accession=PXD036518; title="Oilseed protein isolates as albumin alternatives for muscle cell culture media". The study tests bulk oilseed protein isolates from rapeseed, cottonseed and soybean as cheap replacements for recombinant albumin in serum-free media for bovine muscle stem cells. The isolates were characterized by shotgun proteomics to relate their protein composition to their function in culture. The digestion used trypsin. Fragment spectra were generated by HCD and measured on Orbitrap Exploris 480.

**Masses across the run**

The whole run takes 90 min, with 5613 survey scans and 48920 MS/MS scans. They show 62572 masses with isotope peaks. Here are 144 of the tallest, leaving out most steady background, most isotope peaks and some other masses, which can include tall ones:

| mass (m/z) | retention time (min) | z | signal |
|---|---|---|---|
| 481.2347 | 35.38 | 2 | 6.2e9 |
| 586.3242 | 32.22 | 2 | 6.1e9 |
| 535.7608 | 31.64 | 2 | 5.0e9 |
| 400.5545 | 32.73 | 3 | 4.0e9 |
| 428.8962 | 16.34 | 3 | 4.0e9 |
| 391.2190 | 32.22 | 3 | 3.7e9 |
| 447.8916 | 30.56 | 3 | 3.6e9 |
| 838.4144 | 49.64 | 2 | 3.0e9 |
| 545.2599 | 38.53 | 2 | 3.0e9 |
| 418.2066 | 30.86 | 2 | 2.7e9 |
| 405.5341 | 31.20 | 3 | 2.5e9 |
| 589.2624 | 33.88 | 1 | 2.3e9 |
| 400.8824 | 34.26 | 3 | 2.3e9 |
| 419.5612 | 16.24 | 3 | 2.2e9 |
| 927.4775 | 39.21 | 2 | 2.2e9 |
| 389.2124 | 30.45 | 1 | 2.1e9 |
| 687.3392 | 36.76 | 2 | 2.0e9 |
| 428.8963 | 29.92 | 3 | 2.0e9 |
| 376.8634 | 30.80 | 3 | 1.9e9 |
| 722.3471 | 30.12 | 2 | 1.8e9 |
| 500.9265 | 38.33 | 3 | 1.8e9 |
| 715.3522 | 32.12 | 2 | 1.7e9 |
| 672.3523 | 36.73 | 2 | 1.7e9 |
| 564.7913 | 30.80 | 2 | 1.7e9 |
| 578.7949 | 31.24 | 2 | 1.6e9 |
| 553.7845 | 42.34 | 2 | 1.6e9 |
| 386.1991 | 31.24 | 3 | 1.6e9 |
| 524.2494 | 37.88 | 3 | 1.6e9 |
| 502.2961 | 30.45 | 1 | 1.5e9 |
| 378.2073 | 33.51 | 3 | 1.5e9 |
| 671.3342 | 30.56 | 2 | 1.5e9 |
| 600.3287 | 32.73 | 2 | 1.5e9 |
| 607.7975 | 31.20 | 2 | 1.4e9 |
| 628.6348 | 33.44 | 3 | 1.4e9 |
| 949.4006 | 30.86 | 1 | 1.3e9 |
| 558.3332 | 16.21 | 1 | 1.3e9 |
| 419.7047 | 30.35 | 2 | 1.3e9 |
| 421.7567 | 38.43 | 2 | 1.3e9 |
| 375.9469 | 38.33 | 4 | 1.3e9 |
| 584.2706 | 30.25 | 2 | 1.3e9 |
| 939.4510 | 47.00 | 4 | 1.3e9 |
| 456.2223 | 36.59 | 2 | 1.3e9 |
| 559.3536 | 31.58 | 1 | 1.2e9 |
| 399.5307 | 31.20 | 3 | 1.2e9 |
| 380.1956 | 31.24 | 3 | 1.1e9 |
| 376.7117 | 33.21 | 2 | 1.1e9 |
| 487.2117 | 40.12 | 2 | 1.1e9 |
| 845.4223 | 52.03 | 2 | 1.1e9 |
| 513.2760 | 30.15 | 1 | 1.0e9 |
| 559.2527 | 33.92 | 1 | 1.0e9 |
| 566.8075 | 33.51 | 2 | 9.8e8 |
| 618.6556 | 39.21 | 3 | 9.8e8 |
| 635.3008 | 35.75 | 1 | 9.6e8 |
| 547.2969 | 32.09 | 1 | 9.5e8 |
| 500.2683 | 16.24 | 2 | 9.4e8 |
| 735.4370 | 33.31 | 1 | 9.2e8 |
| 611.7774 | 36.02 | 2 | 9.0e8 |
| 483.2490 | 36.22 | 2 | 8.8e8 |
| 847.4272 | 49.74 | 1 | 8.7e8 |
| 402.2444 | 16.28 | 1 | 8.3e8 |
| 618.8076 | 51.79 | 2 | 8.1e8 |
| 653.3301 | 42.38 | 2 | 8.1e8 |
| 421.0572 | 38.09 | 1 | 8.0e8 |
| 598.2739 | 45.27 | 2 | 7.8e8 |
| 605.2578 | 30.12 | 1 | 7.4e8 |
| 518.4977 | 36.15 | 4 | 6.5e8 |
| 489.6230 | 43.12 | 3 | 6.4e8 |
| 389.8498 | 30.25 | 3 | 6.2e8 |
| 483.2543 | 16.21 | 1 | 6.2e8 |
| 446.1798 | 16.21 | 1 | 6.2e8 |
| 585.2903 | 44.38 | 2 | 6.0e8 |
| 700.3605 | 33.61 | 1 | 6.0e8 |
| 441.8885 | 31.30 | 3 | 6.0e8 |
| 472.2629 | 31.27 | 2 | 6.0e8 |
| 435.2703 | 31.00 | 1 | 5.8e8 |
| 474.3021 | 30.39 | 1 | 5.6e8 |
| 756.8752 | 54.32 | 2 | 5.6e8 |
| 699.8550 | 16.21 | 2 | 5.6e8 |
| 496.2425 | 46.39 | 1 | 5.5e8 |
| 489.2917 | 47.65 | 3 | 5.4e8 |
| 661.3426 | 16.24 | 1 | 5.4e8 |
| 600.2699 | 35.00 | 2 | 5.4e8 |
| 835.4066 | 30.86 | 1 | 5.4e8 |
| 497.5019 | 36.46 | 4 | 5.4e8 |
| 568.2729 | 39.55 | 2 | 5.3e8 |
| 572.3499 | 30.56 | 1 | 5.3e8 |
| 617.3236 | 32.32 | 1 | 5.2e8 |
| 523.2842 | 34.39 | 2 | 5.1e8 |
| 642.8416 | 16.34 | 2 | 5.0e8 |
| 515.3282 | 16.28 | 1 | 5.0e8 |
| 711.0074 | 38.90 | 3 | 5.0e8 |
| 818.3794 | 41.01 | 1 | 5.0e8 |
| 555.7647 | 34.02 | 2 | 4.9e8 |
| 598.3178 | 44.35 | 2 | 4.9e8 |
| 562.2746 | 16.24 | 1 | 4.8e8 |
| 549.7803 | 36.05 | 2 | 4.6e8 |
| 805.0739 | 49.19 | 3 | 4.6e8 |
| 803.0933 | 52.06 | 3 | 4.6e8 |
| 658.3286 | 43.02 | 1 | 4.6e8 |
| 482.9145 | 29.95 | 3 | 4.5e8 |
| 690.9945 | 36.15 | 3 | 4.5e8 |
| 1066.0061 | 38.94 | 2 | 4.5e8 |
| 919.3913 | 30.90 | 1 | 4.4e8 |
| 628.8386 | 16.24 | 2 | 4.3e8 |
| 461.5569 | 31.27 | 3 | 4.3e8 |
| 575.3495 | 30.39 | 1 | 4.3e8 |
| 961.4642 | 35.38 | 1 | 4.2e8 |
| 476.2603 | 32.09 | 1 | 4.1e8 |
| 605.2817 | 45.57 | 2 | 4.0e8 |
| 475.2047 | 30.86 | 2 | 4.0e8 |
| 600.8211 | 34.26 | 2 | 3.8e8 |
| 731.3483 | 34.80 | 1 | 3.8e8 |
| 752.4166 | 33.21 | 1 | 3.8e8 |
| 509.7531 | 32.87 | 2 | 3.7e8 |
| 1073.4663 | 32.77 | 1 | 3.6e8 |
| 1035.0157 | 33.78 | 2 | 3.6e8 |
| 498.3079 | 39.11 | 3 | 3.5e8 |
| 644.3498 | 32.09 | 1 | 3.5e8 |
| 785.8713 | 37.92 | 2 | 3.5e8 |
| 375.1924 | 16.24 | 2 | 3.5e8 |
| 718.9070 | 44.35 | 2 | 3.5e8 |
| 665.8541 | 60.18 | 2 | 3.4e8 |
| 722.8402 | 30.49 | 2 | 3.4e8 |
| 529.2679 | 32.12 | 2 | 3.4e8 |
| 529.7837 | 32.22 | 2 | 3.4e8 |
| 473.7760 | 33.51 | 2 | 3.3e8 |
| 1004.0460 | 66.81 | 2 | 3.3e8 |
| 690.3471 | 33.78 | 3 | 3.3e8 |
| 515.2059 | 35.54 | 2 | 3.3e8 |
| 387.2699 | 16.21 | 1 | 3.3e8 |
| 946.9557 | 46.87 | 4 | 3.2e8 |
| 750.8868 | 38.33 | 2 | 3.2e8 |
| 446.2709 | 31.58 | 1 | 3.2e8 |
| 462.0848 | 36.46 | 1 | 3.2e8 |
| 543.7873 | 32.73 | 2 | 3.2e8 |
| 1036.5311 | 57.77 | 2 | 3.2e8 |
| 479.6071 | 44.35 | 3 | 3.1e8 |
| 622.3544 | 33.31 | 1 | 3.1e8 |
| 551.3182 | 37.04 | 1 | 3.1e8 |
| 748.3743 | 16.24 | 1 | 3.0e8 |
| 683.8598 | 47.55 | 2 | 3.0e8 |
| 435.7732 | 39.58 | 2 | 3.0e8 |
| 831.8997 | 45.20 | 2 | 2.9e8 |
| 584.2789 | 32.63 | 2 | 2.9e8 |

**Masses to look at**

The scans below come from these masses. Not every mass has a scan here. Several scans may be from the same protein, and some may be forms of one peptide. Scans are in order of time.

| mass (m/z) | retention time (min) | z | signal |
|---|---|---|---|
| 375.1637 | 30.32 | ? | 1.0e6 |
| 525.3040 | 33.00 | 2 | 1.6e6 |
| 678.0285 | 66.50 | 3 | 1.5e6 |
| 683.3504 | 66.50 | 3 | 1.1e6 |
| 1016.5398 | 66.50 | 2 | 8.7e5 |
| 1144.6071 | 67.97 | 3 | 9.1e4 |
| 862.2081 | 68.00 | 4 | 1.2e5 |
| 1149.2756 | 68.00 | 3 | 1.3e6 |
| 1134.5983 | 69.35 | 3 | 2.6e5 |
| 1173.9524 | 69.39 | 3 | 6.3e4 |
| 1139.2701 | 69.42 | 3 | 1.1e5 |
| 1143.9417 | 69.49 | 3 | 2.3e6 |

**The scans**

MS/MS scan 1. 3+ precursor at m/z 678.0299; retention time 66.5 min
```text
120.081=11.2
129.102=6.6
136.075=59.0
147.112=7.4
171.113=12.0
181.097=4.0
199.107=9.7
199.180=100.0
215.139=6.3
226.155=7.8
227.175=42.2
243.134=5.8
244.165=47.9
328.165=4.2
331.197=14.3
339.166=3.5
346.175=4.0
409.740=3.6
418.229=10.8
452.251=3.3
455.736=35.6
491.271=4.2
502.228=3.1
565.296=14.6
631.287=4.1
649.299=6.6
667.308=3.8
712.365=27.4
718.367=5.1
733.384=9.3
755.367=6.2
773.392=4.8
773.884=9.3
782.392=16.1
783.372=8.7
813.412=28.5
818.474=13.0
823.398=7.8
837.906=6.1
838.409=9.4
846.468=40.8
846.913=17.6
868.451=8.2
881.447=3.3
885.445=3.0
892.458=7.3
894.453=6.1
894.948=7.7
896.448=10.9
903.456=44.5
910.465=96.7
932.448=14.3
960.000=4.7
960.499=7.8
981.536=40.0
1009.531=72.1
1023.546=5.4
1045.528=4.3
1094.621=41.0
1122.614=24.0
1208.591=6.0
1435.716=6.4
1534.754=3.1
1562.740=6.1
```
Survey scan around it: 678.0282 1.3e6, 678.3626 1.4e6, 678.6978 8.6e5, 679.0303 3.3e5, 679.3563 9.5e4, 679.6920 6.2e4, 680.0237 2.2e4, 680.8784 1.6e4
Likeliest peptide: unidentified

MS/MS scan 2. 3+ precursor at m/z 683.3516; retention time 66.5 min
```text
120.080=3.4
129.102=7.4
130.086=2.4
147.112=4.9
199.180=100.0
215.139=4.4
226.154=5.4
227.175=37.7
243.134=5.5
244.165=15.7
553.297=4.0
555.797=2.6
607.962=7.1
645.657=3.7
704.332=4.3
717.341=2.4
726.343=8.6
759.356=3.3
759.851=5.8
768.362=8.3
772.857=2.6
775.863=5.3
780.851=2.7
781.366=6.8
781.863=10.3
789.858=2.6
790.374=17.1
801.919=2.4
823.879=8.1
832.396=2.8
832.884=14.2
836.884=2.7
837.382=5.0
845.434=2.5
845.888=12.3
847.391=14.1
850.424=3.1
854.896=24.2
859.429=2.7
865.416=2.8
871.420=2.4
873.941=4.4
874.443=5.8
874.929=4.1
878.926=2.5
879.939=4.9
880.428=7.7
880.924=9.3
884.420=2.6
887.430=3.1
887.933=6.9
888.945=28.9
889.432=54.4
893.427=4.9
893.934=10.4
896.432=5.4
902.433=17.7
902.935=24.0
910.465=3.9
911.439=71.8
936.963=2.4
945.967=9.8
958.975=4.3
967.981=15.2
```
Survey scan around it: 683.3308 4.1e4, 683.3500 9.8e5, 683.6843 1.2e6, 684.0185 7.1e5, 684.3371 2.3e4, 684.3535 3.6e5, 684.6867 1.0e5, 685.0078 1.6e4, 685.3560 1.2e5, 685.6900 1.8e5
Likeliest peptide: unassigned

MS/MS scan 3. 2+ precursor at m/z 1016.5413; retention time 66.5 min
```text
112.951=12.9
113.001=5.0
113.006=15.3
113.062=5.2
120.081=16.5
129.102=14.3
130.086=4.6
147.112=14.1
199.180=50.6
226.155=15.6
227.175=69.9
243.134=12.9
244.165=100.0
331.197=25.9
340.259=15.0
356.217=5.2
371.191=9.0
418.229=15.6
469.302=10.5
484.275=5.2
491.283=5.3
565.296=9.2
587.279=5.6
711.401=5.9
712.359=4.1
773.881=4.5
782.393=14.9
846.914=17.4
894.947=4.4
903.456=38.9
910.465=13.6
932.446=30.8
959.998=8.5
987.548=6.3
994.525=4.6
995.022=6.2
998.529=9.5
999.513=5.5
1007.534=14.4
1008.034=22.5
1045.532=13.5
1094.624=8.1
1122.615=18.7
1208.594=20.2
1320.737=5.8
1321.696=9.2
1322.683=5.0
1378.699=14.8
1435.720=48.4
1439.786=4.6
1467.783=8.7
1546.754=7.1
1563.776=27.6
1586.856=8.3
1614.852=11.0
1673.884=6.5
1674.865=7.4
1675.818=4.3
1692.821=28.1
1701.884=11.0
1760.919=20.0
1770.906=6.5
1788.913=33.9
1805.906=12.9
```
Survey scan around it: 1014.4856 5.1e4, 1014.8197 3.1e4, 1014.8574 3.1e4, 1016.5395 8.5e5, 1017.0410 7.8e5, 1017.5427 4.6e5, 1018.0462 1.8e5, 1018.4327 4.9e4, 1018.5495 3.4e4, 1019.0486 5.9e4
Likeliest peptide: no confident match

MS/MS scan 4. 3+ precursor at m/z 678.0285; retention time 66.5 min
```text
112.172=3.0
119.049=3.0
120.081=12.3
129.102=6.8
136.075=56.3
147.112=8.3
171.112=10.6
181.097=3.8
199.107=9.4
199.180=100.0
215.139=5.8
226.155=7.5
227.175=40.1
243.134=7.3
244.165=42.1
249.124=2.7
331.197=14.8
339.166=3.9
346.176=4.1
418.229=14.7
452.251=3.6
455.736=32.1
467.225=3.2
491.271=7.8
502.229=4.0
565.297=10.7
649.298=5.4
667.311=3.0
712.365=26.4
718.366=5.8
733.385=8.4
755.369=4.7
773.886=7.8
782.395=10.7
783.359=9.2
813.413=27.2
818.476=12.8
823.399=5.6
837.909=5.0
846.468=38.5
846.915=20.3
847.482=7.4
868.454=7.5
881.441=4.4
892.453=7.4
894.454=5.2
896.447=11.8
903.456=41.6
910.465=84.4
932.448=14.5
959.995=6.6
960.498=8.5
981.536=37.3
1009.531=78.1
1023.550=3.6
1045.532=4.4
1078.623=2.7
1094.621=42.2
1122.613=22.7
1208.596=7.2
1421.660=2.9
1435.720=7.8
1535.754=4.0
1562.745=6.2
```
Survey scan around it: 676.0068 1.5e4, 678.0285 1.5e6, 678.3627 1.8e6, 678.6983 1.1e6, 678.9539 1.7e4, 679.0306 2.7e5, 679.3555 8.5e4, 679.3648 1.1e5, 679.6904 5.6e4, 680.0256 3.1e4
Likeliest peptide: no confident match

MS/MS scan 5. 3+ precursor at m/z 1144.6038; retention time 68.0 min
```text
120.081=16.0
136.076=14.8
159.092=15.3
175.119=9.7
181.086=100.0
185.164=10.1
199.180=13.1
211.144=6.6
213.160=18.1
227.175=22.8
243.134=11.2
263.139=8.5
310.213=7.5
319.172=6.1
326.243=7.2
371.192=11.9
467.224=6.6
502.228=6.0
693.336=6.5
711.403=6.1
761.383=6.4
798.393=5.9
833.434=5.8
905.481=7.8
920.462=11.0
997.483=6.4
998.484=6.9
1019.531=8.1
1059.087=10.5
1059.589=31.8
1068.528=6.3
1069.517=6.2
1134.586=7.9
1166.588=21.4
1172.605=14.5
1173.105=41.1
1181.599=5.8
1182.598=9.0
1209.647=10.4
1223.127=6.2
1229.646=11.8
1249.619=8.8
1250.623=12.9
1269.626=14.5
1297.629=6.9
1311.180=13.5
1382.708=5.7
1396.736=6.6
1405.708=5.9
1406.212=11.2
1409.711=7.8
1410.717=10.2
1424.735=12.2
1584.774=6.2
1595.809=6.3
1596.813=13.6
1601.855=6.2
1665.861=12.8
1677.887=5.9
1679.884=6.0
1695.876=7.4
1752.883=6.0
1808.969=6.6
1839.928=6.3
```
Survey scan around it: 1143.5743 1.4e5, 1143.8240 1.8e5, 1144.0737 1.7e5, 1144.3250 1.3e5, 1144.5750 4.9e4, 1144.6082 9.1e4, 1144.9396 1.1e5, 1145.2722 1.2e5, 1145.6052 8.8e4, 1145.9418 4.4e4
Likeliest peptide: LIIEQGGLYLPTFFSSPK(+58.01)ISYVVQGM(+15.99)GISGR (75%)
Matched peaks: 227.175 [b2] | 1166.588 [y21(2+)] | 120.081 [imm F] | 136.076 [imm Y] | 1269.626 [y12] | 199.180 [a2] | 1665.861 [y15] | 371.192 [int IEQ] | 920.462 [y9] | 175.119 [y1] | 1182.598 [y11] | 1019.531 [y10] | 1134.586 [y21-CH4SO(2+)] | 1409.711 [y26-NH3(2+)] | 693.336 [y7] | 1839.928 [y17] | 1223.127 [y22(2+)] | 1601.855 [y15-CH4SO] | 319.172 [y3] | 711.403 [b7] | 1752.883 [y16] | 833.434 [y15(2+)] | 1382.708 [y13]

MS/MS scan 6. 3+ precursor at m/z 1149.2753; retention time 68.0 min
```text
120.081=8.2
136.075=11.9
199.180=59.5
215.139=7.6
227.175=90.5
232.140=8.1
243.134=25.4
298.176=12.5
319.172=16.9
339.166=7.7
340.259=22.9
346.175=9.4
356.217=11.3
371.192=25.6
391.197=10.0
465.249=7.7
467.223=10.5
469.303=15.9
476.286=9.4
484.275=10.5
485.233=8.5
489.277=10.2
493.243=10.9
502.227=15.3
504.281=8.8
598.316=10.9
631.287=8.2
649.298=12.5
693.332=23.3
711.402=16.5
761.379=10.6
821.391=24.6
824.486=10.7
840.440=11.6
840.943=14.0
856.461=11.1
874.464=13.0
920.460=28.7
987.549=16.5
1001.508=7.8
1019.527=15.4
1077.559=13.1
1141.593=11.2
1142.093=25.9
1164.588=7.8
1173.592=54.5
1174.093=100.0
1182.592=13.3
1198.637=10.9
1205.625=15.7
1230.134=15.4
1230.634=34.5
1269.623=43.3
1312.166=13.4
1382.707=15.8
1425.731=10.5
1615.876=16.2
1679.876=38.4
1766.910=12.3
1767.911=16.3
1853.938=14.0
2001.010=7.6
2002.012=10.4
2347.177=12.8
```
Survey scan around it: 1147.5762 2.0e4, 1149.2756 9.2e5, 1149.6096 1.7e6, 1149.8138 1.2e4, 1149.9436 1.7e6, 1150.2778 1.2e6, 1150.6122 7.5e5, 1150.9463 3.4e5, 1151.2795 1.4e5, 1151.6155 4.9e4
Likeliest peptide: LIIEQGGLYLPTFFSSPK(+72.02)ISYVVQGM(+15.99)GISGR (75%)
Matched peaks: 1174.093 [y21(2+) isotope] | 227.175 [b2] | 199.180 [a2] | 1173.592 [y21(2+)] | 1269.623 [y12] | 1230.634 [y22(2+) isotope] | 920.460 [y9] | 1142.093 [y21-CH4SO(2+) isotope] | 371.192 [int IEQ] | 243.134 [int IE] | 821.391 [y8] | 693.332 [y7] | 340.259 [b3] | 319.172 [y3] | 711.402 [b7] | 987.549 [b9] | 1615.876 [y15-CH4SO] | 469.303 [b4] | 1382.707 [y13] | 1205.625 [b21-NH3(2+)] | 1019.527 [y10] | 1230.134 [y22(2+)] | 840.943 [y15(2+) isotope] | 1853.938 [y17] | 1182.592 [y11] | 298.176 [int PK(+72.02)] | 136.075 [imm Y] | 840.440 [y15(2+)] | 356.217 [int IIE] | 1141.593 [y21-CH4SO(2+)] | 856.461 [y9-CH4SO] | 493.243 [int PTFF] | 824.486 [b8] | 484.275 [int IIEQ] | 2002.012 [y18 isotope] | 489.277 [y5] | 391.197 [int GGLY] | 346.175 [int PTF] | 120.081 [imm F] | 232.140 [y2] | 1164.588 [y11-H2O] | 215.139 [int IE-CO] | 2001.010 [y18]

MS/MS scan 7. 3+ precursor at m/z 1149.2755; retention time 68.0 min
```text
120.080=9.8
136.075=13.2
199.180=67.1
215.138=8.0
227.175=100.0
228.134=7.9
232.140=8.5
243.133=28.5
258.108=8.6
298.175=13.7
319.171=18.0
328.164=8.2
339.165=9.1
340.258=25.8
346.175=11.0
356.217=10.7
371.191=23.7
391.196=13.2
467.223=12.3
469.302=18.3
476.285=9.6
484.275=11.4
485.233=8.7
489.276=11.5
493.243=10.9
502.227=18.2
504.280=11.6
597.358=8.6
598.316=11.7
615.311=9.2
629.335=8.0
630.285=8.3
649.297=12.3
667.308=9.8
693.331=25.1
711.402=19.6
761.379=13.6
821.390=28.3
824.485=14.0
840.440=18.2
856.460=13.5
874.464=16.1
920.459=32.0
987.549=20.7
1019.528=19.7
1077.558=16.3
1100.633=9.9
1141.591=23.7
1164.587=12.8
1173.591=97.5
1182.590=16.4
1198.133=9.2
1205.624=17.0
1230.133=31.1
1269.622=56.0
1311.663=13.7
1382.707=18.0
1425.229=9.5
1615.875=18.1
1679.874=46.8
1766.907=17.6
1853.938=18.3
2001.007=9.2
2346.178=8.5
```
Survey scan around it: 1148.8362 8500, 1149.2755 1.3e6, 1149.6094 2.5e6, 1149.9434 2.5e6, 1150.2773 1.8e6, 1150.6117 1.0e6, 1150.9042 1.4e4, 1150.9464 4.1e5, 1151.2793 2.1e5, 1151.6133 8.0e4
Likeliest peptide: LIIEQGGLYLPTFFSSPK(+72.02)ISYVVQGM(+15.99)GISGR (65%)
Matched peaks: 227.175 [b2] | 1173.591 [y21(2+)] | 199.180 [a2] | 1269.622 [y12] | 920.459 [y9] | 1230.133 [y22(2+)] | 243.133 [int IE] | 821.390 [y8] | 340.258 [b3] | 693.331 [y7] | 1141.591 [y21-CH4SO(2+)] | 371.191 [int IEQ] | 987.549 [b9] | 1019.528 [y10] | 711.402 [b7] | 469.302 [b4] | 1853.938 [y17] | 840.440 [y15(2+)] | 1615.875 [y15-CH4SO] | 319.171 [y3] | 1382.707 [y13] | 1205.624 [b21-NH3(2+)] | 1182.590 [y11] | 824.485 [b8] | 298.175 [int PK(+72.02)] | 1311.663 [y23(2+)] | 856.460 [y9-CH4SO] | 136.075 [imm Y] | 391.196 [int GGLY] | 1164.587 [y11-H2O] | 489.276 [y5] | 484.275 [int IIEQ] | 346.175 [int PTF] | 493.243 [int PTFF] | 356.217 [int IIE] | 1100.633 [b10] | 120.080 [imm F] | 667.308 [int PTFFSS] | 1425.229 [y26(2+)] | 2001.007 [y18] | 1198.133 [y22-CH4SO(2+)] | 597.358 [b5] | 258.108 [int EQ] | 2346.178 [y21] | 232.140 [y2] | 328.164 [int PTF-H2O] | 215.138 [int IE-CO] | 629.335 [y7-CH4SO] | 228.134 [int VQ]

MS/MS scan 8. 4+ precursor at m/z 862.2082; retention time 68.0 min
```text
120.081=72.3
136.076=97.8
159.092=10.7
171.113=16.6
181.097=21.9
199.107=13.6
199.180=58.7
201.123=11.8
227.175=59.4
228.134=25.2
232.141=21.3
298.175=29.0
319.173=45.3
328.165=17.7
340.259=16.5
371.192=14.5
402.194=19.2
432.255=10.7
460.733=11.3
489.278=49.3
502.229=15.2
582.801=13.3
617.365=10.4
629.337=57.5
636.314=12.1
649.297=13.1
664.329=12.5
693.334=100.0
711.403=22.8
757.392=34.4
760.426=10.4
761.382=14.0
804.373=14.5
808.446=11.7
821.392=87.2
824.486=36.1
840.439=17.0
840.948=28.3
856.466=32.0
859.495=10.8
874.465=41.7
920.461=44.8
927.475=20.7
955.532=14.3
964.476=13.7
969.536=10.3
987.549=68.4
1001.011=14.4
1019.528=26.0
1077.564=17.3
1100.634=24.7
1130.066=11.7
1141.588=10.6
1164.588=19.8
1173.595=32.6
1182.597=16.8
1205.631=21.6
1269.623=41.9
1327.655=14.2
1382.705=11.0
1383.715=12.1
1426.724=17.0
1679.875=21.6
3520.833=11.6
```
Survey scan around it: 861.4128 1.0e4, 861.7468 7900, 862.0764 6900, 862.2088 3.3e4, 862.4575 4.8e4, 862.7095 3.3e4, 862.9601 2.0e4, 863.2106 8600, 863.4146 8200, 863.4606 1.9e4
Likeliest peptide: LIIEQGGLYLPTFFSSPK(+72.02)ISYVVQGM(+15.99)GISGR (75%)
Matched peaks: 693.334 [y7] | 136.076 [imm Y] | 821.392 [y8] | 120.081 [imm F] | 987.549 [b9] | 227.175 [b2] | 199.180 [a2] | 629.337 [y7-CH4SO] | 489.278 [y5] | 319.173 [y3] | 920.461 [y9] | 1269.623 [y12] | 824.486 [b8] | 757.392 [y8-CH4SO] | 1173.595 [y21(2+)] | 856.466 [y9-CH4SO] | 298.175 [int PK(+72.02)] | 840.948 [y15(2+) isotope] | 1019.528 [y10] | 228.134 [int VQ] | 1100.634 [b10] | 711.403 [b7] | 181.097 [int PT-H2O] | 1205.631 [b21-NH3(2+)] | 232.141 [y2] | 927.475 [y17(2+)] | 1164.588 [y11-H2O] | 402.194 [y8-H2O(2+)] | 840.439 [y15(2+)] | 1182.597 [y11] | 171.113 [int GL] | 340.259 [b3] | 371.192 [int IEQ] | 804.373 [y8-NH3] | 1001.011 [y18(2+)] | 955.532 [y10-CH4SO] | 199.107 [int PT] | 582.801 [y11-H2O(2+)] | 1383.715 [y13 isotope] | 636.314 [y6] | 201.123 [int IS] | 808.446 [y15-CH4SO(2+)] | 460.733 [y9(2+)] | 1382.705 [y13] | 432.255 [y4] | 1141.588 [y21-CH4SO(2+)] | 760.426 [int PK(+72.02)ISYV] | 969.536 [b9-H2O]

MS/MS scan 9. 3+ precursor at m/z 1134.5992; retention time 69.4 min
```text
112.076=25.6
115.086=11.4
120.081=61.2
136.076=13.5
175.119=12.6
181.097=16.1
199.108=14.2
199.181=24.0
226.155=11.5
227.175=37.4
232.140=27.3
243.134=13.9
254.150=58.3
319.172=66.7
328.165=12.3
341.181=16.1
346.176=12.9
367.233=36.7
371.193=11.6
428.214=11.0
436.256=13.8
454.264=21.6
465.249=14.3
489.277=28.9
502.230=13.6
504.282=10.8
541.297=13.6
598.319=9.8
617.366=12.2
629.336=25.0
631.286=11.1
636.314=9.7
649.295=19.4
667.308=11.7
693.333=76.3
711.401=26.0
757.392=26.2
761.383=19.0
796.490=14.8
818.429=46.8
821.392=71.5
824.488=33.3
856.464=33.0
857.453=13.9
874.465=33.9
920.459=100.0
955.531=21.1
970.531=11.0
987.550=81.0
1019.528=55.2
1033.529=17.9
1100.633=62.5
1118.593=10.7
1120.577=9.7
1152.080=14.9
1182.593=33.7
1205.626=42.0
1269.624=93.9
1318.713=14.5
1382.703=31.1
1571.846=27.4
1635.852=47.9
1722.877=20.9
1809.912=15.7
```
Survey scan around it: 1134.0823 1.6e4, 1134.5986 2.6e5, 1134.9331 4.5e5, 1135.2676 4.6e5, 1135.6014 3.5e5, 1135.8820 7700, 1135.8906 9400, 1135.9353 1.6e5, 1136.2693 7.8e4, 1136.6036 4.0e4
Likeliest peptide: LIIEQGGLYLPTFFSSPK(+27.99)ISYVVQGM(+15.99)GISGR (90%)
Matched peaks: 920.459 [y9] | 1269.624 [y12] | 987.550 [b9] | 693.333 [y7] | 821.392 [y8] | 319.172 [y3] | 1100.633 [b10] | 120.081 [imm F] | 254.150 [int PK(+27.99)] | 1019.528 [y10] | 1635.852 [y15] | 818.429 [y15(2+)] | 1205.626 [y12-CH4SO] | 227.175 [b2] | 367.233 [int PK(+27.99)I] | 1182.593 [y11] | 824.488 [b8] | 856.464 [y9-CH4SO] | 1382.703 [y13] | 489.277 [y5] | 1571.846 [y15-CH4SO] | 232.140 [y2] | 757.392 [y8-CH4SO] | 711.401 [b7] | 629.336 [y7-CH4SO] | 199.181 [a2] | 454.264 [int SPK(+27.99)I] | 955.531 [y10-CH4SO] | 1722.877 [y16] | 761.383 [y14-NH3(2+)] | 341.181 [int SPK(+27.99)] | 181.097 [int PT-H2O] | 1809.912 [y17] | 796.490 [a8] | 1318.713 [y13-CH4SO] | 199.108 [int PT] | 243.134 [int IE] | 136.076 [imm Y] | 346.176 [int PTF] | 175.119 [y1] | 328.165 [int PTF-H2O] | 667.308 [int PTFFSS] | 371.193 [int IEQ] | 226.155 [int PK(+27.99)-CO] | 970.531 [b9-NH3] | 428.214 [int IEQG] | 1118.593 [y11-CH4SO] | 636.314 [y6]

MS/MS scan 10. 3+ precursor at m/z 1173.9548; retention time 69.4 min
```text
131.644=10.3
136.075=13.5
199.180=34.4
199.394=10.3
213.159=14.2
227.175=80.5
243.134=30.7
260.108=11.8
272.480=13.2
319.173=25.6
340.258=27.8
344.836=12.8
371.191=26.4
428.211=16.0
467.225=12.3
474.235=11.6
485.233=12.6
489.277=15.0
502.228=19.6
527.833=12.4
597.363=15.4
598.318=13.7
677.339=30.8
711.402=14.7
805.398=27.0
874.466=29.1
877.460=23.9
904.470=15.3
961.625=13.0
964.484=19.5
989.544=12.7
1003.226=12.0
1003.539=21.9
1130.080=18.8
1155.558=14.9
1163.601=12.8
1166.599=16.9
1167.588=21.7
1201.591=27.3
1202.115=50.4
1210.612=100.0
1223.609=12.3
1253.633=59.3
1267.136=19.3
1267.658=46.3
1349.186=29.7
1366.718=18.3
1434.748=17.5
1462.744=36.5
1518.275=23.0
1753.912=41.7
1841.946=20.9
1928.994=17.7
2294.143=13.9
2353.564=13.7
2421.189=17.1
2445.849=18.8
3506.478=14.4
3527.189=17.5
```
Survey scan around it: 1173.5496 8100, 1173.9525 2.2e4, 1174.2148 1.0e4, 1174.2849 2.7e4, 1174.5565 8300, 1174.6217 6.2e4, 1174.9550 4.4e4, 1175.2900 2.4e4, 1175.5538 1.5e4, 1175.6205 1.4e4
Compared with scan 9, the neutral mass is about 118.07 Da heavier. Shared peaks include that scan's b2, b7, y3 and y5. Shifted by that mass, divided by the ion's charge: scan 9's y15 to 1753.912, y15(2+) to 877.460.
Likeliest peptide: LIIEQGGLYLPTFFSSPK(+162.05)ISYVVQGMGISGR (75%)
Matched peaks: 1210.612 [y21(2+)] | 227.175 [b2] | 1253.633 [y12] | 1753.912 [y15] | 199.180 [a2] | 677.339 [y7] | 243.134 [int IE] | 340.258 [b3] | 805.398 [y8] | 371.191 [int IEQ] | 319.173 [y3] | 877.460 [y15(2+)] | 1003.539 [y10] | 964.484 [y17(2+)] | 1366.718 [y13] | 1166.599 [y11] | 428.211 [int IEQG] | 597.363 [b5] | 904.470 [y9] | 489.277 [y5] | 711.402 [b7] | 136.075 [imm Y]

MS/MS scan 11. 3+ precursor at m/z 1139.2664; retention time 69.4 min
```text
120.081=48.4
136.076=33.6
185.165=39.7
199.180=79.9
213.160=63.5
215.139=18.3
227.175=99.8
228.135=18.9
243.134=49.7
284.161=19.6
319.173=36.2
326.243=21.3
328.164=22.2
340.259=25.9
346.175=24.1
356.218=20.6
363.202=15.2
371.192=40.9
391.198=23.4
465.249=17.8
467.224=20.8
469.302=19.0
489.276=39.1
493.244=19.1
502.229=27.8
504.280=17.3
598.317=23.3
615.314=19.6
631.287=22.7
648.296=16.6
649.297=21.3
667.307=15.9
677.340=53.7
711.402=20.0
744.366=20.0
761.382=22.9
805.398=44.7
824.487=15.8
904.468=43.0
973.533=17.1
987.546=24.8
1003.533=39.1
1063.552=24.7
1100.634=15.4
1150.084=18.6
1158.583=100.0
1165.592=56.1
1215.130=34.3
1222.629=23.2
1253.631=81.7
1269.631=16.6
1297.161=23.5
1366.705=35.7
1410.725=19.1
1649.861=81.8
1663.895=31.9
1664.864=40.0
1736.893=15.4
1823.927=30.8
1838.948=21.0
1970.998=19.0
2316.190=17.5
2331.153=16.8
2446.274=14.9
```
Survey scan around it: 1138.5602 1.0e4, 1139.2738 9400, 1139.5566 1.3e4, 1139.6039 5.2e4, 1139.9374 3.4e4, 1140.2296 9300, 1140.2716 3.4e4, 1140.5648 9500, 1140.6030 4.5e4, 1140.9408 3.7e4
Against scan 9, this peptide measures about 14.00 Da heavier. Recurring here: that scan's b2, b7, b8, b9, b10, y3 and y5. Moved by the same mass: that scan's y15 to 1649.861, y16 to 1736.893, y17 to 1823.927.
Likeliest peptide: LIIEQGGLYLPTFFSSPK(+58.01)ISYVVQGMGISGR (75%)
Matched peaks: 1158.583 [y21(2+)] | 227.175 [b2] | 1649.861 [y15] | 1253.631 [y12] | 199.180 [a2] | 677.340 [y7] | 243.134 [int IE] | 120.081 [imm F] | 805.398 [y8] | 904.468 [y9] | 371.192 [int IEQ] | 489.276 [y5] | 1003.533 [y10] | 319.173 [y3] | 1366.705 [y13] | 1215.130 [y22(2+)] | 136.076 [imm Y] | 1823.927 [y17] | 340.259 [b3] | 987.546 [b9] | 346.175 [int PTF] | 391.198 [int GGLY] | 328.164 [int PTF-H2O] | 356.218 [int IIE] | 711.402 [b7] | 284.161 [int PK(+58.01)] | 493.244 [int PTFF] | 469.302 [b4] | 1970.998 [y18] | 228.135 [int VQ] | 1150.084 [y21-NH3(2+)] | 215.139 [int IE-CO] | 667.307 [int PTFFSS] | 824.487 [b8] | 1100.634 [b10] | 1736.893 [y16]

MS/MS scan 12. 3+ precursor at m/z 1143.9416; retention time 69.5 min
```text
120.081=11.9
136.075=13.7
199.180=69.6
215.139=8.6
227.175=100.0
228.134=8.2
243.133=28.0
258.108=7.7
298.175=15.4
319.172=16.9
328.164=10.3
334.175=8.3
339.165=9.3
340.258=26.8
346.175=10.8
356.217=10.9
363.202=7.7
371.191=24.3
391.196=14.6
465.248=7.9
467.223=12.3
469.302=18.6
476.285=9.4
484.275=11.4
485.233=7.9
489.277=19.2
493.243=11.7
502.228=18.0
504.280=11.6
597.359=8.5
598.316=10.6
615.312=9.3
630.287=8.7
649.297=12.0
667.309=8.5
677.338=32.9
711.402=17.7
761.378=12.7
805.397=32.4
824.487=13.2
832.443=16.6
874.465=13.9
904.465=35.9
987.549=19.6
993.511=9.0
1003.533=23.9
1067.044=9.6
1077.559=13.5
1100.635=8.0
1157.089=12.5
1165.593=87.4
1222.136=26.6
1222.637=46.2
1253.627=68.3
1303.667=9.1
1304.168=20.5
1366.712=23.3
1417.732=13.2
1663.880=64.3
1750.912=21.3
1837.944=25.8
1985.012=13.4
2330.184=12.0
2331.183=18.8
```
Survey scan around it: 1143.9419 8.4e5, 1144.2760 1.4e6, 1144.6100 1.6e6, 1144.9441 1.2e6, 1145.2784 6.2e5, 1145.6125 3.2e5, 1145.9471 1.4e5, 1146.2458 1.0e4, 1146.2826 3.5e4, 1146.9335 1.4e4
Against scan 9, the neutral mass is about 28.03 Da heavier. Recurring here: that scan's b2, b7, b8, b9, b10, y3 and y5. Moved by the same mass, divided by the ion's charge: scan 9's y15 to 1663.880, y15(2+) to 832.443, y16 to 1750.912, y17 to 1837.944.
Likeliest peptide: LIIEQGGLYLPTFFSSPK(+72.02)ISYVVQGMGISGR (65%)
Matched peaks: 227.175 [b2] | 1165.593 [y21(2+)] | 199.180 [a2] | 1253.627 [y12] | 1663.880 [y15] | 1222.637 [y22(2+) isotope] | 904.465 [y9] | 677.338 [y7] | 805.397 [y8] | 243.133 [int IE] | 340.258 [b3] | 1222.136 [y22(2+)] | 1837.944 [y17] | 371.191 [int IEQ] | 1003.533 [y10] | 1366.712 [y13] | 1750.912 [y16] | 1304.168 [y23(2+) isotope] | 987.549 [b9] | 489.277 [y5] | 2331.183 [y21 isotope] | 469.302 [b4] | 711.402 [b7] | 319.172 [y3] | 832.443 [y15(2+)] | 298.175 [int PK(+72.02)] | 391.196 [int GGLY] | 136.075 [imm Y] | 1985.012 [y18] | 824.487 [b8] | 1157.089 [y21-NH3(2+)] | 2330.184 [y21] | 120.081 [imm F] | 493.243 [int PTFF] | 484.275 [int IIEQ] | 356.217 [int IIE] | 346.175 [int PTF] | 328.164 [int PTF-H2O] | 1303.667 [y23(2+)] | 215.139 [int IE-CO] | 667.309 [int PTFFSS] | 597.359 [b5] | 334.175 [int GLY] | 228.134 [int VQ] | 1100.635 [b10] | 258.108 [int EQ]

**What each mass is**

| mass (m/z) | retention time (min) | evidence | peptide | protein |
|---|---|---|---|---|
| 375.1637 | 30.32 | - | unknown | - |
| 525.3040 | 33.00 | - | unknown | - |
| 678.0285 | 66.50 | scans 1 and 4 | unknown | - |
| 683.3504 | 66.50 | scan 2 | unknown | - |
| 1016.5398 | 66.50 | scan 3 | unknown | - |
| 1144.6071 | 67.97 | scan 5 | LIIEQGGLYLPTFFSSPK(+58.01)ISYVVQGM(+15.99)GISGR (uncertain) | a variant or close relative of CRU1, if the peptide is right |
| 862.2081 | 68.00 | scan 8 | LIIEQGGLYLPTFFSSPK(+72.02)ISYVVQGM(+15.99)GISGR (uncertain) | a variant or close relative of CRU1, if the peptide is right |
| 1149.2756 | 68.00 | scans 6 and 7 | LIIEQGGLYLPTFFSSPK(+72.02)ISYVVQGM(+15.99)GISGR (uncertain) | a variant or close relative of CRU1, if the peptide is right |
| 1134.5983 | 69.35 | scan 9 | LIIEQGGLYLPTFFSSPK(+27.99)ISYVVQGM(+15.99)GISGR | a variant or close relative of CRU1 |
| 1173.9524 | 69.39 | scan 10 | LIIEQGGLYLPTFFSSPK(+162.05)ISYVVQGMGISGR (uncertain) | a variant or close relative of CRU1, if the peptide is right |
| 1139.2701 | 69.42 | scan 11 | LIIEQGGLYLPTFFSSPK(+58.01)ISYVVQGMGISGR (uncertain) | a variant or close relative of CRU1, if the peptide is right |
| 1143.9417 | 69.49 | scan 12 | LIIEQGGLYLPTFFSSPK(+72.02)ISYVVQGMGISGR (uncertain) | a variant or close relative of CRU1, if the peptide is right |